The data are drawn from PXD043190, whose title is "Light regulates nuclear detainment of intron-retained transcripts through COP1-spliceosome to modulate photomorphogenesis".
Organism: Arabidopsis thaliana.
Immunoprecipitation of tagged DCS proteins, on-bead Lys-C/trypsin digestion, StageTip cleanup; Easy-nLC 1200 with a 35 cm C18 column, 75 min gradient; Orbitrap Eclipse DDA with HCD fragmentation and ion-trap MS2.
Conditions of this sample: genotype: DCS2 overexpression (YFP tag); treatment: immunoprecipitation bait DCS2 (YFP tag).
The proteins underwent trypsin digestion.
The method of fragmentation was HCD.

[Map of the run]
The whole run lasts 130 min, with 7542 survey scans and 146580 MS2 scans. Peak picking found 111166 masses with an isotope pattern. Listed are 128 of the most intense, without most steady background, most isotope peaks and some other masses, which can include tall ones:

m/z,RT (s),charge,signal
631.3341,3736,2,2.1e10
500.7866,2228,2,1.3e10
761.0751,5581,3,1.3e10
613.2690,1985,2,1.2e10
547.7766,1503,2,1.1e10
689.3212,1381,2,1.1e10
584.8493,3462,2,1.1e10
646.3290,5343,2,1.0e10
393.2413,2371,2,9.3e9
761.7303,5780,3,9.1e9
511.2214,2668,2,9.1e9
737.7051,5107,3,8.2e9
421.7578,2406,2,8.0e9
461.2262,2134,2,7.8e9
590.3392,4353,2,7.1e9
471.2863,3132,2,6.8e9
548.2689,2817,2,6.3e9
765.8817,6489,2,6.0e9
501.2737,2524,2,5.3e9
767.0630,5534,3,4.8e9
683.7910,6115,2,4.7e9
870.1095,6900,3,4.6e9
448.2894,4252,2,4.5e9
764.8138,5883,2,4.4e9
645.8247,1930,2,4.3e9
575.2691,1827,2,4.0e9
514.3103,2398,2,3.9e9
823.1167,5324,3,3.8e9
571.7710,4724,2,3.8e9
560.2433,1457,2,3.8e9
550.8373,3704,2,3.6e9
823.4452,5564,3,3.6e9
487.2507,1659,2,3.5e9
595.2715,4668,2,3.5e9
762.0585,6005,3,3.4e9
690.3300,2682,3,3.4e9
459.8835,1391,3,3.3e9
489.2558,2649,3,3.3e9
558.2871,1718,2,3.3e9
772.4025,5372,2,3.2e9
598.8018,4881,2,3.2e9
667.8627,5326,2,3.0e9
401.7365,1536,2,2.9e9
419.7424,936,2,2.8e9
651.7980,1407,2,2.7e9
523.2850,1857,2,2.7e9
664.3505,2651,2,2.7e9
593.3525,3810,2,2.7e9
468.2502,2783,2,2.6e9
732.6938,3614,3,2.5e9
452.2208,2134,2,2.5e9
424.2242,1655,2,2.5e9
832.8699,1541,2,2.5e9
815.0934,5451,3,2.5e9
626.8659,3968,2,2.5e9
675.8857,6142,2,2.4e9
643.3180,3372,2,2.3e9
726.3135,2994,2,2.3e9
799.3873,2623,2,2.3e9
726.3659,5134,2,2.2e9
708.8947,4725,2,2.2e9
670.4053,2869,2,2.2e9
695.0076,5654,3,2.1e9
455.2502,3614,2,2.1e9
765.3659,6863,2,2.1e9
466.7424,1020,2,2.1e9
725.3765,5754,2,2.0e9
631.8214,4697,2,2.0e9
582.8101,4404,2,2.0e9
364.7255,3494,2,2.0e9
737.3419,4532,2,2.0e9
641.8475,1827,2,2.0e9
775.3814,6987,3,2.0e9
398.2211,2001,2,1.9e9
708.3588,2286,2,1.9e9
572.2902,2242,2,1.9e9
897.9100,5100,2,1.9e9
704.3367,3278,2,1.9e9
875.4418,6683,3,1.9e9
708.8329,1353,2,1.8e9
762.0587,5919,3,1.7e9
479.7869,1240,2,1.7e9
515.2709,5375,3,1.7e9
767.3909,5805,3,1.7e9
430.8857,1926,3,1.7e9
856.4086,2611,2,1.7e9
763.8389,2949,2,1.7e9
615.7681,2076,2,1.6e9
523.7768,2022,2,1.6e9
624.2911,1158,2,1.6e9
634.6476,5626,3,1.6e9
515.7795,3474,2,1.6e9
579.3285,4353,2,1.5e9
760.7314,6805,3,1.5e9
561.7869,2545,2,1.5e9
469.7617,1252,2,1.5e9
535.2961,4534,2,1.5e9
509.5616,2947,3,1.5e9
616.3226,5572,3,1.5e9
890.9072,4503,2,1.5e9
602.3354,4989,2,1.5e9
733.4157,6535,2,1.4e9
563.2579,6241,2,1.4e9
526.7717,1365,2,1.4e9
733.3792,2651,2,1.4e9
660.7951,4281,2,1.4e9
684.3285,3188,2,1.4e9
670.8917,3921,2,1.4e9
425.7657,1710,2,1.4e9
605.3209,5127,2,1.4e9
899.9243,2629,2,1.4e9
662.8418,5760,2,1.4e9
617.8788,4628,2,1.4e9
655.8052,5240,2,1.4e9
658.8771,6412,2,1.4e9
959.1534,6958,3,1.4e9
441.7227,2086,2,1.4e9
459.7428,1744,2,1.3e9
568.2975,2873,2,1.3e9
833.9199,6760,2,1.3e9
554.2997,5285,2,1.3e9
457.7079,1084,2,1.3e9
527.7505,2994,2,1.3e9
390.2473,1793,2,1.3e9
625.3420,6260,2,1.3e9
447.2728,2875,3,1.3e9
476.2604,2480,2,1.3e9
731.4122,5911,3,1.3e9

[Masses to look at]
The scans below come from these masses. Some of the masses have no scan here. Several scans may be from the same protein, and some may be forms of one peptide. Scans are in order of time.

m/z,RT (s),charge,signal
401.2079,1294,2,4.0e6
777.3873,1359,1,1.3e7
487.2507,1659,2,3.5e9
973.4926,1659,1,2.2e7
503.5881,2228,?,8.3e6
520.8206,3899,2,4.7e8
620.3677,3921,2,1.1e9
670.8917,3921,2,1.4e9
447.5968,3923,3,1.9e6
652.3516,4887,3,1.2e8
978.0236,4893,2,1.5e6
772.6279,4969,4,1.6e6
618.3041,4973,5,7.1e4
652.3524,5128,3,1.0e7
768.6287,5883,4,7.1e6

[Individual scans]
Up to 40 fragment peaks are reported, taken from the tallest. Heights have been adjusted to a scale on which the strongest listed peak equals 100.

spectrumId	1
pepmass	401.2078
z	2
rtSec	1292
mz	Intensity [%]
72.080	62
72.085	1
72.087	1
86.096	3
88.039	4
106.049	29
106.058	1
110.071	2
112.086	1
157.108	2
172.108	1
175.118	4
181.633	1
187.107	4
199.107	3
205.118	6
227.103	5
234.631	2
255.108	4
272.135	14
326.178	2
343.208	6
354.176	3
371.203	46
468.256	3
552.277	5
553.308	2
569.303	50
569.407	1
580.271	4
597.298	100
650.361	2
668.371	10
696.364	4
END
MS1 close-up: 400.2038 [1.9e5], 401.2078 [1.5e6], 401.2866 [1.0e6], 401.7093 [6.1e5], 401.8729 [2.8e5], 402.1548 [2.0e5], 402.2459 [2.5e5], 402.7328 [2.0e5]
Putative peptide: RDVPEVS
Match probability: 0.98
Source protein: DEAD-box ATP-dependent RNA helicase 35 (RH35, Q9LU46)
Fragment assignments: 72.080 = immonium V, 88.039 = y1-H2O, 106.049 = y1, 112.086 = immonium R-NH3, 187.107 = y2-H2O, 199.107 = internal PE-CO, 205.118 = y2, 227.103 = internal PE, 234.631 = b4^2, 255.108 = b2-NH3, 272.135 = b2, 343.208 = a3, 354.176 = b3-NH3, 371.203 = b3, 468.256 = b4, 569.303 = a5, 580.271 = b5-NH3, 597.298 = b5, 668.371 = a6, 696.364 = b6

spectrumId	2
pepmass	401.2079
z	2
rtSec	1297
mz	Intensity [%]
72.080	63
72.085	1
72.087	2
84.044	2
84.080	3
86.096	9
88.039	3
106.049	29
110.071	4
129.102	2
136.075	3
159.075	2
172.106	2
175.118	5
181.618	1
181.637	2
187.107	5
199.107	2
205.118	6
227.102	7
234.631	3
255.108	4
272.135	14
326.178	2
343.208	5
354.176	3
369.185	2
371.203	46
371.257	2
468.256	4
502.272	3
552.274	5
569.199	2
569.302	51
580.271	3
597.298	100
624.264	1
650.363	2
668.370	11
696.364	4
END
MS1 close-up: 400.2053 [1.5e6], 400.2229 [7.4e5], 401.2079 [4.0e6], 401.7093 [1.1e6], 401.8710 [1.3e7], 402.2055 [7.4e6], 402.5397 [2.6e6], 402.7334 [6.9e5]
The same precursor as scan 1 and at about the same time. The peaks in common include that scan's b2, b3, b4, b4^2, b5, b6, y1 and y2.
Putative peptide: RDVPEVS
Match probability: 0.95
Source protein: DEAD-box ATP-dependent RNA helicase 35 (RH35, Q9LU46)
Fragment assignments: 72.080 = immonium V, 84.044 = immonium E-H2O, 88.039 = y1-H2O, 106.049 = y1, 187.107 = y2-H2O, 199.107 = internal PE-CO, 205.118 = y2, 227.102 = internal PE, 234.631 = b4^2, 255.108 = b2-NH3, 272.135 = b2, 343.208 = a3, 354.176 = b3-NH3, 371.203 = b3, 468.256 = b4, 569.302 = a5, 580.271 = b5-NH3, 597.298 = b5, 668.370 = a6, 696.364 = b6

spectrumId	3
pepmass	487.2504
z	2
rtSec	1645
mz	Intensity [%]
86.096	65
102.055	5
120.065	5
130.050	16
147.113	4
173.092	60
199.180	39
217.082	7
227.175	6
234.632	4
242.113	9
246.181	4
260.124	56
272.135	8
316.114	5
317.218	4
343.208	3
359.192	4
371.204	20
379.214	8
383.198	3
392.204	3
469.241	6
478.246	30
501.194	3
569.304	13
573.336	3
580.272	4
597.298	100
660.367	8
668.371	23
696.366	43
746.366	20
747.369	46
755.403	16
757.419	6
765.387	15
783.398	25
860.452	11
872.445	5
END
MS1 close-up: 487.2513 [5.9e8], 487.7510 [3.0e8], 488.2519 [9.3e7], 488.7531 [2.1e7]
Compared with scan 2, this peptide measures about 172.09 Da heavier. The peaks in common include that scan's b2, b3, b4^2, b5 and b6.
Putative peptide: RDVPEVSAT
Match probability: 0.99
Source protein: DEAD-box ATP-dependent RNA helicase 35 (RH35, Q9LU46)
Fragment assignments: 102.055 = y1-H2O, 120.065 = y1, 173.092 = y2-H2O, 234.632 = b4^2, 260.124 = y3-H2O, 272.135 = b2, 343.208 = a3, 359.192 = y4-H2O, 371.204 = b3, 383.198 = b7-H2O^2, 392.204 = b7^2, 478.246 = p-H2O^2, 569.304 = a5, 580.272 = b5-NH3, 597.298 = b5, 668.371 = a6, 696.366 = b6, 755.403 = a7, 765.387 = b7-H2O, 783.398 = b7

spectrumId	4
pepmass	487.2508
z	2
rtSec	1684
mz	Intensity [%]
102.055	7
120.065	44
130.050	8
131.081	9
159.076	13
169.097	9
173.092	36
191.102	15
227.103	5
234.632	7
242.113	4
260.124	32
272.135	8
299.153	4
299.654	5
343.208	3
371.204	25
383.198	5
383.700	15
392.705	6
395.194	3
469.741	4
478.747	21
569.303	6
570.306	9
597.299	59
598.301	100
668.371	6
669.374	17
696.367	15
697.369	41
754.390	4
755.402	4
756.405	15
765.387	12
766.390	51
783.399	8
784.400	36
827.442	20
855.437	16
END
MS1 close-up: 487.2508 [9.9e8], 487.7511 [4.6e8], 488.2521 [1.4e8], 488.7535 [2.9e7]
The same precursor as scan 3. Recurring here: that scan's b2, b3, b4^2, b5, b6, b7 and y1.
Putative peptide: RDVPEVSAT
Match probability: 0.99
Source protein: DEAD-box ATP-dependent RNA helicase 35 (RH35, Q9LU46)
Fragment assignments: 102.055 = y1-H2O, 120.065 = y1, 131.081 = internal SA-CO, 159.076 = internal SA, 173.092 = y2-H2O, 191.102 = y2, 227.103 = internal PE, 234.632 = b4^2, 260.124 = y3-H2O, 272.135 = b2, 299.153 = b5^2, 343.208 = a3, 371.204 = b3, 383.198 = b7-H2O^2, 569.303 = a5, 597.299 = b5, 668.371 = a6, 696.367 = b6, 755.402 = a7, 765.387 = b7-H2O, 783.399 = b7

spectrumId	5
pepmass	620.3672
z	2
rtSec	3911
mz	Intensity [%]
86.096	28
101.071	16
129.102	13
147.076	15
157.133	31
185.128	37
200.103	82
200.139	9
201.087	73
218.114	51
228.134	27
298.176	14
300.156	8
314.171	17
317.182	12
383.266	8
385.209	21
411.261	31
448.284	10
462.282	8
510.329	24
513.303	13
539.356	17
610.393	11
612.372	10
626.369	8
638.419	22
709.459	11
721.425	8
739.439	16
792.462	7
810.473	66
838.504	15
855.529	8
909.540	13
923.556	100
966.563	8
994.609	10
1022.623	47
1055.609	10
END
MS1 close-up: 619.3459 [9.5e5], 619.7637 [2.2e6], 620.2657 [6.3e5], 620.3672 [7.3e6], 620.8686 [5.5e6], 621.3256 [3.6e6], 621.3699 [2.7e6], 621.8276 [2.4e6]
Putative peptide: LAEAKPSLLVQA
Match probability: 0.99
Source protein: DEAD-box ATP-dependent RNA helicase 35 (RH35, Q9LU46)
Fragment assignments: 86.096 = immonium L/I, 101.071 = immonium Q, 157.133 = a2, 185.128 = b2, 200.103 = y2-H2O, 200.139 = internal AK, 201.087 = y2-NH3, 218.114 = y2, 228.134 = internal VQ, 298.176 = internal PSL, 300.156 = y3-NH3, 314.171 = b3, 317.182 = y3, 385.209 = b4, 411.261 = internal PSLL, 462.282 = b9^2, 510.329 = internal PSLLV, 513.303 = b5, 612.372 = y6-H2O, 792.462 = b8-H2O, 810.473 = b8, 838.504 = y8-NH3, 855.529 = y8, 909.540 = y9-NH3, 923.556 = b9, 1022.623 = b10, 1055.609 = y10

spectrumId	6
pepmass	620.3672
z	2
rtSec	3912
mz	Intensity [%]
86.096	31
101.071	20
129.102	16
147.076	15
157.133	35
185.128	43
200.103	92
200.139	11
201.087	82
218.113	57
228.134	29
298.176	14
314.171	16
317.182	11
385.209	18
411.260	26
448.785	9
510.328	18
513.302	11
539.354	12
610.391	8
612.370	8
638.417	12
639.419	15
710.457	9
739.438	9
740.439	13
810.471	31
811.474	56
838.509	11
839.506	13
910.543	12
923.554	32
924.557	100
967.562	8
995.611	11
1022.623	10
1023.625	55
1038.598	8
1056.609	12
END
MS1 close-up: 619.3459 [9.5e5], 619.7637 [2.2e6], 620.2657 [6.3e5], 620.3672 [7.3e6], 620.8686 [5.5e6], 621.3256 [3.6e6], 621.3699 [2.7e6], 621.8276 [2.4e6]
The same precursor as scan 5 and at about the same time. Recurring here: scan 5's b3, b4, b5, b8, b9, b10, y2 and y3.
Putative peptide: LAEAKPSLLVQA
Match probability: 0.99
Source protein: DEAD-box ATP-dependent RNA helicase 35 (RH35, Q9LU46)
Fragment assignments: 86.096 = immonium L/I, 101.071 = immonium Q, 157.133 = a2, 185.128 = b2, 200.103 = y2-H2O, 200.139 = internal AK, 201.087 = y2-NH3, 218.113 = y2, 228.134 = internal VQ, 298.176 = internal PSL, 314.171 = b3, 317.182 = y3, 385.209 = b4, 411.260 = internal PSLL, 510.328 = internal PSLLV, 513.302 = b5, 612.370 = y6-H2O, 810.471 = b8, 838.509 = y8-NH3, 923.554 = b9, 1022.623 = b10

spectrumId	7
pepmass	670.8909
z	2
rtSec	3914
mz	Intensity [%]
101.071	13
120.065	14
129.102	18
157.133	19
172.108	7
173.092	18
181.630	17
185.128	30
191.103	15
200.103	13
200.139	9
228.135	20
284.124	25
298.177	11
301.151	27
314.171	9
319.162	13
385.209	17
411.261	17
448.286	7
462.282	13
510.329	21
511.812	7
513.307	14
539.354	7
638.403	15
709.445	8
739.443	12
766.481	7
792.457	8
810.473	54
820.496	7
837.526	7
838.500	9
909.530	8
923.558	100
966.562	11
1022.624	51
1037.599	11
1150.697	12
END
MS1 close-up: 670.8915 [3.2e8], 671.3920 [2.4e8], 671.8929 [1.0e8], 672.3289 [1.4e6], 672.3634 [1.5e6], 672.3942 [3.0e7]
Relative to scan 5, the neutral mass is about 101.05 Da heavier. The two peak together, so the shorter may have broken off the longer in the ion source. The peaks in common include that scan's b2, b3, b4, b5, b8, b9, b9^2 and b10. Shifted by that mass: scan 5's y2 to 319.162 (y3 here).
Putative peptide: LAEAKPSLLVQAT
Match probability: 0.99
Source protein: DEAD-box ATP-dependent RNA helicase 35 (RH35, Q9LU46)
Fragment assignments: 101.071 = immonium Q, 120.065 = y1, 157.133 = a2, 172.108 = internal QA-CO, 173.092 = y2-H2O, 185.128 = b2, 191.103 = y2, 200.103 = internal QA, 200.139 = internal AK, 228.135 = internal VQ, 298.177 = internal PSL, 301.151 = y3-H2O, 314.171 = b3, 319.162 = y3, 385.209 = b4, 411.261 = internal PSLL, 462.282 = b9^2, 510.329 = internal PSLLV, 511.812 = b10^2, 513.307 = b5, 792.457 = b8-H2O, 810.473 = b8, 923.558 = b9, 1022.624 = b10

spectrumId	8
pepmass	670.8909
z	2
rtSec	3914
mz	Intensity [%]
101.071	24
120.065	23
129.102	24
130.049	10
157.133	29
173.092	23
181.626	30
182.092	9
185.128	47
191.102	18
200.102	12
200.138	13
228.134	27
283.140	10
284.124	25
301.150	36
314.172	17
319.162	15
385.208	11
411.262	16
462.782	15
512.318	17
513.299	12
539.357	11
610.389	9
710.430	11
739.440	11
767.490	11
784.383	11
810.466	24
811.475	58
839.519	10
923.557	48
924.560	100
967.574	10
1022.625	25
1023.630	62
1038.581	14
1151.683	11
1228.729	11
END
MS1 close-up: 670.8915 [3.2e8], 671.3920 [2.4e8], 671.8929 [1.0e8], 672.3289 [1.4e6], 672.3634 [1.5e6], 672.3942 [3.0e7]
The same precursor as scan 7 and at about the same time. Shared peaks include that scan's b4, b5, b8, b9, b10, y1, y2 and y3.
Putative peptide: LAEAKPSLLVQAT
Match probability: 0.99
Source protein: DEAD-box ATP-dependent RNA helicase 35 (RH35, Q9LU46)
Fragment assignments: 101.071 = immonium Q, 120.065 = y1, 157.133 = a2, 173.092 = y2-H2O, 185.128 = b2, 191.102 = y2, 301.150 = y3-H2O, 314.172 = b3, 319.162 = y3, 385.208 = b4, 411.262 = internal PSLL, 513.299 = b5, 810.466 = b8, 923.557 = b9, 1022.625 = b10

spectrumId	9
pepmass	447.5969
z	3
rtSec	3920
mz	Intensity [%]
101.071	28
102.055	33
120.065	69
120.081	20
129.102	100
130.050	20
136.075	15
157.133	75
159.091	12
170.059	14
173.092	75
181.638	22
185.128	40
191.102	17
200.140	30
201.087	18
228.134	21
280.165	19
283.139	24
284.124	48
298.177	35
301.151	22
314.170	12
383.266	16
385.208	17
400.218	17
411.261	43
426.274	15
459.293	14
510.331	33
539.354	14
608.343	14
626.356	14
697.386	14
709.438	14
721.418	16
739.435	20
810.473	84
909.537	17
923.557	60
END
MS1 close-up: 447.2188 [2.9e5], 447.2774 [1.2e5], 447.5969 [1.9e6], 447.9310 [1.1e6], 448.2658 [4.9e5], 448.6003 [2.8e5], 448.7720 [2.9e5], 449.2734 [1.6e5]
The same neutral mass as scan 7, in a different charge state and at about the same time. Shared peaks include that scan's b2, b3, b4, b8, b9, y1 and y2.
Putative peptide: LAEAKPSLLVQAT
Match probability: 0.99
Source protein: DEAD-box ATP-dependent RNA helicase 35 (RH35, Q9LU46)
Fragment assignments: 101.071 = immonium Q, 102.055 = y1-H2O, 120.065 = y1, 157.133 = a2, 173.092 = y2-H2O, 185.128 = b2, 191.102 = y2, 200.140 = internal AK, 201.087 = internal AE, 228.134 = internal VQ, 280.165 = internal PSL-H2O, 298.177 = internal PSL, 301.151 = y3-H2O, 314.170 = b3, 385.208 = b4, 400.218 = y4-H2O, 411.261 = internal PSLL, 426.274 = internal KPSL, 510.331 = internal PSLLV, 697.386 = b7, 810.473 = b8, 923.557 = b9

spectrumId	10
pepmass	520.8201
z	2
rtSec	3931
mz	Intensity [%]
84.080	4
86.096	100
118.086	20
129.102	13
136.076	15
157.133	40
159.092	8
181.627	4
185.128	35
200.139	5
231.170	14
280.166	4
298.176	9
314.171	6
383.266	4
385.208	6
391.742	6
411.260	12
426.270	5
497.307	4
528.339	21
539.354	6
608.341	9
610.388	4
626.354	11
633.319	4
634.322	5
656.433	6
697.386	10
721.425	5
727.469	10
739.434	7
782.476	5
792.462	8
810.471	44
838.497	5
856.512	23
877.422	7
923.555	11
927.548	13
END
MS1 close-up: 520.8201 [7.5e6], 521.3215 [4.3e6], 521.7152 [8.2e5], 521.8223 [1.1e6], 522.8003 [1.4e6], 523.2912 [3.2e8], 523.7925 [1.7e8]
Relative to scan 5, this peptide measures about 199.09 Da lighter. The peaks in common include that scan's b2, b3, b4, b8 and b9. Shifted by that mass: that scan's y3 to 118.086 (y1 here), y8 to 656.433 (y6 here), y10 to 856.512 (y8 here).
Putative peptide: LAEAKPSLLV
Match probability: 0.99
Source protein: DEAD-box ATP-dependent RNA helicase 35 (RH35, Q9LU46)
Fragment assignments: 84.080 = immonium K-NH3, 86.096 = immonium L/I, 118.086 = y1, 157.133 = a2, 185.128 = b2, 200.139 = internal AK, 231.170 = y2, 280.166 = internal PSL-H2O, 298.176 = internal PSL, 314.171 = b3, 385.208 = b4, 411.260 = internal PSLL, 426.270 = internal KPSL, 528.339 = y5, 656.433 = y6, 697.386 = b7, 727.469 = y7, 782.476 = a8, 792.462 = b8-H2O, 810.471 = b8, 838.497 = y8-H2O, 856.512 = y8, 923.555 = b9, 927.548 = y9

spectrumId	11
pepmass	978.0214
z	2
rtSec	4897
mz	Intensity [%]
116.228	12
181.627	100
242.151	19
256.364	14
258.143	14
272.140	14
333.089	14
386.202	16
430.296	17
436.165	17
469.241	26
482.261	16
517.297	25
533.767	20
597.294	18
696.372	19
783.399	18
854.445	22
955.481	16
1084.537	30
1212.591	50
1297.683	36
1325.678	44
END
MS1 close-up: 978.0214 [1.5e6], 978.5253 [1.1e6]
Compared with scan 4, the neutral mass is about 981.54 Da heavier. The peaks in common include that scan's b2, b5, b6 and b7.
Putative peptide: RDVPEVSATEQIILQEK
Match probability: 0.99
Source protein: DEAD-box ATP-dependent RNA helicase 35 (RH35, Q9LU46)
Fragment assignments: 242.151 = internal QI, 258.143 = y2-H2O, 272.140 = b2, 386.202 = y3-H2O, 469.241 = b9-H2O^2, 517.297 = y4, 533.767 = b10-H2O^2, 597.294 = b5, 696.372 = b6, 783.399 = b7, 854.445 = b8, 955.481 = b9, 1084.537 = b10, 1212.591 = b11, 1297.683 = a12, 1325.678 = b12

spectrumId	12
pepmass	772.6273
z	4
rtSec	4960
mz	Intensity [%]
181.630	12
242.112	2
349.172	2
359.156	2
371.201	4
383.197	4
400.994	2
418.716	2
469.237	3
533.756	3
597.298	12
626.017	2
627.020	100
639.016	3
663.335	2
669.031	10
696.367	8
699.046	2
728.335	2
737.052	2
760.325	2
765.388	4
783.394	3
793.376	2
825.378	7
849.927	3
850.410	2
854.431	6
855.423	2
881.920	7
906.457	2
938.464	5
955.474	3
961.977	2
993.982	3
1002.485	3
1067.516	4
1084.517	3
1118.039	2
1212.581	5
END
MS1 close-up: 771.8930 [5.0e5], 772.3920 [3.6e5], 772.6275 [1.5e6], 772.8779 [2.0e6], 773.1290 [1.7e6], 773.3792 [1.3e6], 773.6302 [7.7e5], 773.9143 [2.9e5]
Compared with scan 11, this peptide measures about 1132.45 Da heavier. Shared peaks include scan 11's b5, b6, b7, b8, b9, b10 and b11.
Putative peptide: RDVPEVSATEQIILQEKEM(ox)M(ox)EHLSDK
Match probability: 0.90
Source protein: DEAD-box ATP-dependent RNA helicase 35 (RH35, Q9LU46)
Fragment assignments: 349.172 = y3, 359.156 = internal TEQ, 371.201 = b3, 383.197 = b7-H2O^2, 418.716 = b8-H2O^2, 469.237 = b9-H2O^2, 533.756 = b10-H2O^2, 597.298 = b5, 663.335 = b12^2, 696.367 = b6, 760.325 = y12-NH3^2, 765.388 = b7-H2O, 783.394 = b7, 793.376 = y13-CH4SO^2, 825.378 = y13^2, 854.431 = b8, 881.920 = y14^2, 906.457 = y15-CH4SO^2, 938.464 = y15^2, 955.474 = b9, 993.982 = y16-NH3^2, 1002.485 = y16^2, 1067.516 = b10-NH3, 1084.517 = b10, 1212.581 = b11

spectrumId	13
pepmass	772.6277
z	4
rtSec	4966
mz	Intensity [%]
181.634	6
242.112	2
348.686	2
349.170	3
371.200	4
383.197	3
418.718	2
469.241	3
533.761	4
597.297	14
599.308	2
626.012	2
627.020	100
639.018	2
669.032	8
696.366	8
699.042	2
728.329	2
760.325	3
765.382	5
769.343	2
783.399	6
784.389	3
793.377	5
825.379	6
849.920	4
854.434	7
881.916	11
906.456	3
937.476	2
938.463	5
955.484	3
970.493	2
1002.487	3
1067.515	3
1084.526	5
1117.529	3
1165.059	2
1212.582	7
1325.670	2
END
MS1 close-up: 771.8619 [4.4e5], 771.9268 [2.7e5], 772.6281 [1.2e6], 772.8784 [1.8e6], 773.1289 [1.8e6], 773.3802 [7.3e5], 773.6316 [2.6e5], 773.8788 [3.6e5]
Same precursor as scan 12 and at about the same time. Shared peaks include that scan's b9, b10, b11, y3, y13^2, y14^2, y15^2 and y16^2.
Putative peptide: RDVPEVSATEQIILQEKEM(ox)M(ox)EHLSDK
Match probability: 0.90
Source protein: DEAD-box ATP-dependent RNA helicase 35 (RH35, Q9LU46)
Fragment assignments: 348.686 = b6^2, 349.170 = y3, 371.200 = b3, 383.197 = b7-H2O^2, 418.718 = b8-H2O^2, 469.241 = b9-H2O^2, 533.761 = b10-H2O^2, 597.297 = b5, 599.308 = y5, 696.366 = b6, 760.325 = y12-NH3^2, 765.382 = b7-H2O, 783.399 = b7, 793.377 = y13-CH4SO^2, 825.379 = y13^2, 849.920 = y14-CH4SO^2, 854.434 = b8, 881.916 = y14^2, 906.456 = y15-CH4SO^2, 937.476 = b9-H2O, 938.463 = y15^2, 955.484 = b9, 970.493 = y16-CH4SO^2, 1002.487 = y16^2, 1067.515 = b10-NH3, 1084.526 = b10, 1117.529 = y18^2, 1212.582 = b11, 1325.670 = b12

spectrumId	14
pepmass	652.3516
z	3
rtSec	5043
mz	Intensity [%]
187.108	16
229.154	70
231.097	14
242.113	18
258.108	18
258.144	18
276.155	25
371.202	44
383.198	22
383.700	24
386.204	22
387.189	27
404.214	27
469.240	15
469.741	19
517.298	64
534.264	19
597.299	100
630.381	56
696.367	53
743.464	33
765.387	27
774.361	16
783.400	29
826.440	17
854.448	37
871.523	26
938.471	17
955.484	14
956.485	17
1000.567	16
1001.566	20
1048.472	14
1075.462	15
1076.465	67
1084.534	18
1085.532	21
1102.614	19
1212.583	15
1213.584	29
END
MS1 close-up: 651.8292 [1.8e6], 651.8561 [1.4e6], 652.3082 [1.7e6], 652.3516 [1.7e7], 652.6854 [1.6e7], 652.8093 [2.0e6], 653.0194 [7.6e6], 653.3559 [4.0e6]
Same neutral mass as scan 11, in a different charge state, but 2 min later. The peaks in common include that scan's b5, b6, b7, b9, b10, b11 and y4.
Putative peptide: RDVPEVSATEQIILQEK
Match probability: 0.99
Source protein: DEAD-box ATP-dependent RNA helicase 35 (RH35, Q9LU46)
Fragment assignments: 187.108 = internal VS, 231.097 = internal TE, 258.108 = internal EQ, 258.144 = y2-H2O, 276.155 = y2, 371.202 = b3, 383.198 = b7-H2O^2, 386.204 = y3-H2O, 387.189 = y3-NH3, 404.214 = y3, 469.240 = b9-H2O^2, 517.298 = y4, 597.299 = b5, 630.381 = y5, 696.367 = b6, 743.464 = y6, 765.387 = b7-H2O, 783.400 = b7, 871.523 = y7, 955.484 = b9, 1000.567 = y8, 1001.566 = y8 M+1, 1084.534 = b10, 1085.532 = b10 M+1, 1212.583 = b11

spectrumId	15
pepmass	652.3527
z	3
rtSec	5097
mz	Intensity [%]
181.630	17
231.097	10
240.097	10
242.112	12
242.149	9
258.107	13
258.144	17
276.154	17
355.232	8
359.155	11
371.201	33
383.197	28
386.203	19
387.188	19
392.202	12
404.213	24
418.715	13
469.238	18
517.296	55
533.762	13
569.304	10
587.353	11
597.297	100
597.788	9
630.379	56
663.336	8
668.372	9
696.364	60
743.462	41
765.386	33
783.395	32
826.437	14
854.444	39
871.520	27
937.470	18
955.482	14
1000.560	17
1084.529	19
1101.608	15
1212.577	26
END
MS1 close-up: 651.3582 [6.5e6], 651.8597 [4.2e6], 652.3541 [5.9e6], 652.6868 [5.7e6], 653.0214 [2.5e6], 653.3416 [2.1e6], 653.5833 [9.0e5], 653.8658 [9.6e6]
Same precursor as scan 14. The peaks in common include that scan's b11, y2, y3, y4, y5, y6, y7 and y8.
Putative peptide: RDVPEVSATEQIILQEK
Match probability: 0.99
Source protein: DEAD-box ATP-dependent RNA helicase 35 (RH35, Q9LU46)
Fragment assignments: 231.097 = internal TE, 240.097 = internal EQ-H2O, 242.149 = internal QI, 258.107 = internal EQ, 258.144 = y2-H2O, 276.154 = y2, 355.232 = internal QII, 359.155 = internal TEQ, 371.201 = b3, 383.197 = b7-H2O^2, 386.203 = y3-H2O, 387.188 = y3-NH3, 392.202 = b7^2, 404.213 = y3, 418.715 = b8-H2O^2, 469.238 = b9-H2O^2, 517.296 = y4, 533.762 = b10-H2O^2, 569.304 = a5, 597.297 = b5, 597.788 = b11-H2O^2, 630.379 = y5, 663.336 = b12^2, 668.372 = a6, 696.364 = b6, 743.462 = y6, 765.386 = b7-H2O, 783.395 = b7, 871.520 = y7, 937.470 = b9-H2O, 955.482 = b9, 1000.560 = y8, 1084.529 = b10, 1101.608 = y9, 1212.577 = b11

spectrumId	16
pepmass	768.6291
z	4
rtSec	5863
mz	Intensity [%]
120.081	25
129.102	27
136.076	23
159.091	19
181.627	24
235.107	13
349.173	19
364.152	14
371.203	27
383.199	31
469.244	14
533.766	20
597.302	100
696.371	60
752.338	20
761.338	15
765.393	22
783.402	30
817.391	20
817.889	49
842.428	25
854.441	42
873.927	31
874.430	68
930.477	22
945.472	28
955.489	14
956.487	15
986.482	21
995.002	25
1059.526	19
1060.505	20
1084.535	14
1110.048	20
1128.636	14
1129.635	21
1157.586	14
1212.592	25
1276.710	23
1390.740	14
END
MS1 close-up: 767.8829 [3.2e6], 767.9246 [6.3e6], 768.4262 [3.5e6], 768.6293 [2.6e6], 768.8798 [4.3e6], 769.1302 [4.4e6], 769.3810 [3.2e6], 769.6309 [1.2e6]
Against scan 12, this peptide measures about 15.99 Da lighter. Shared peaks include scan 12's b5, b6, b7, b8, b9, b10, b11 and y3. Moved by the same mass, divided by the ion's charge: scan 12's y13^2 to 817.391, y14^2 to 873.927, y15^2 to 930.477.
Putative peptide: RDVPEVSATEQIILQEKEM(ox)MEHLSDK
Match probability: 0.50
Runners-up: RDVPEVSATEQIILQEKEMM(ox)EHLSDK - 0.40
Source protein: DEAD-box ATP-dependent RNA helicase 35 (RH35, Q9LU46)
Fragment assignments under the best match: 129.102 = y1-H2O, 349.173 = y3, 371.203 = b3, 383.199 = b7-H2O^2, 469.244 = b9-H2O^2, 533.766 = b10-H2O^2, 597.302 = b5, 696.371 = b6, 765.393 = b7-H2O, 783.402 = b7, 817.391 = y13^2, 854.441 = b8, 873.927 = y14^2, 930.477 = y15^2, 955.489 = b9, 956.487 = b9 M+1, 1084.535 = b10, 1212.592 = b11

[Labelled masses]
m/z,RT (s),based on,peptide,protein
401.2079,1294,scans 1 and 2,RDVPEVS,RH35
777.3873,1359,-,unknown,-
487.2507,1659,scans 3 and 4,RDVPEVSAT,RH35
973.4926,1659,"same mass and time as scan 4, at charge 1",RDVPEVSAT,RH35
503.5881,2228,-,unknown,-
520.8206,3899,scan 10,LAEAKPSLLV,RH35
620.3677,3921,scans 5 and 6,LAEAKPSLLVQA,RH35
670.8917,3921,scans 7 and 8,LAEAKPSLLVQAT,RH35
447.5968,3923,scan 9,LAEAKPSLLVQAT,RH35
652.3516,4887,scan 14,RDVPEVSATEQIILQEK,RH35
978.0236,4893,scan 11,RDVPEVSATEQIILQEK,RH35
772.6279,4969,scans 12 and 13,RDVPEVSATEQIILQEKEM(ox)M(ox)EHLSDK,RH35
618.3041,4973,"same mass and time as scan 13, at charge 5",RDVPEVSATEQIILQEKEM(ox)M(ox)EHLSDK,RH35
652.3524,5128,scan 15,RDVPEVSATEQIILQEK,RH35
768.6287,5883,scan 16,RDVPEVSATEQIILQEKEM(ox)MEHLSDK (site uncertain),RH35

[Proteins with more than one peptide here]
- Scans 1, 2, 3, 4, 5, 6, 7, 8, 9, 10, 11, 12, 13, 14, 15 and 16: 7 peptides of DEAD-box ATP-dependent RNA helicase 35 (RH35, Q9LU46). These scans cover residues 47-59 and 63-88 of its 591 residues.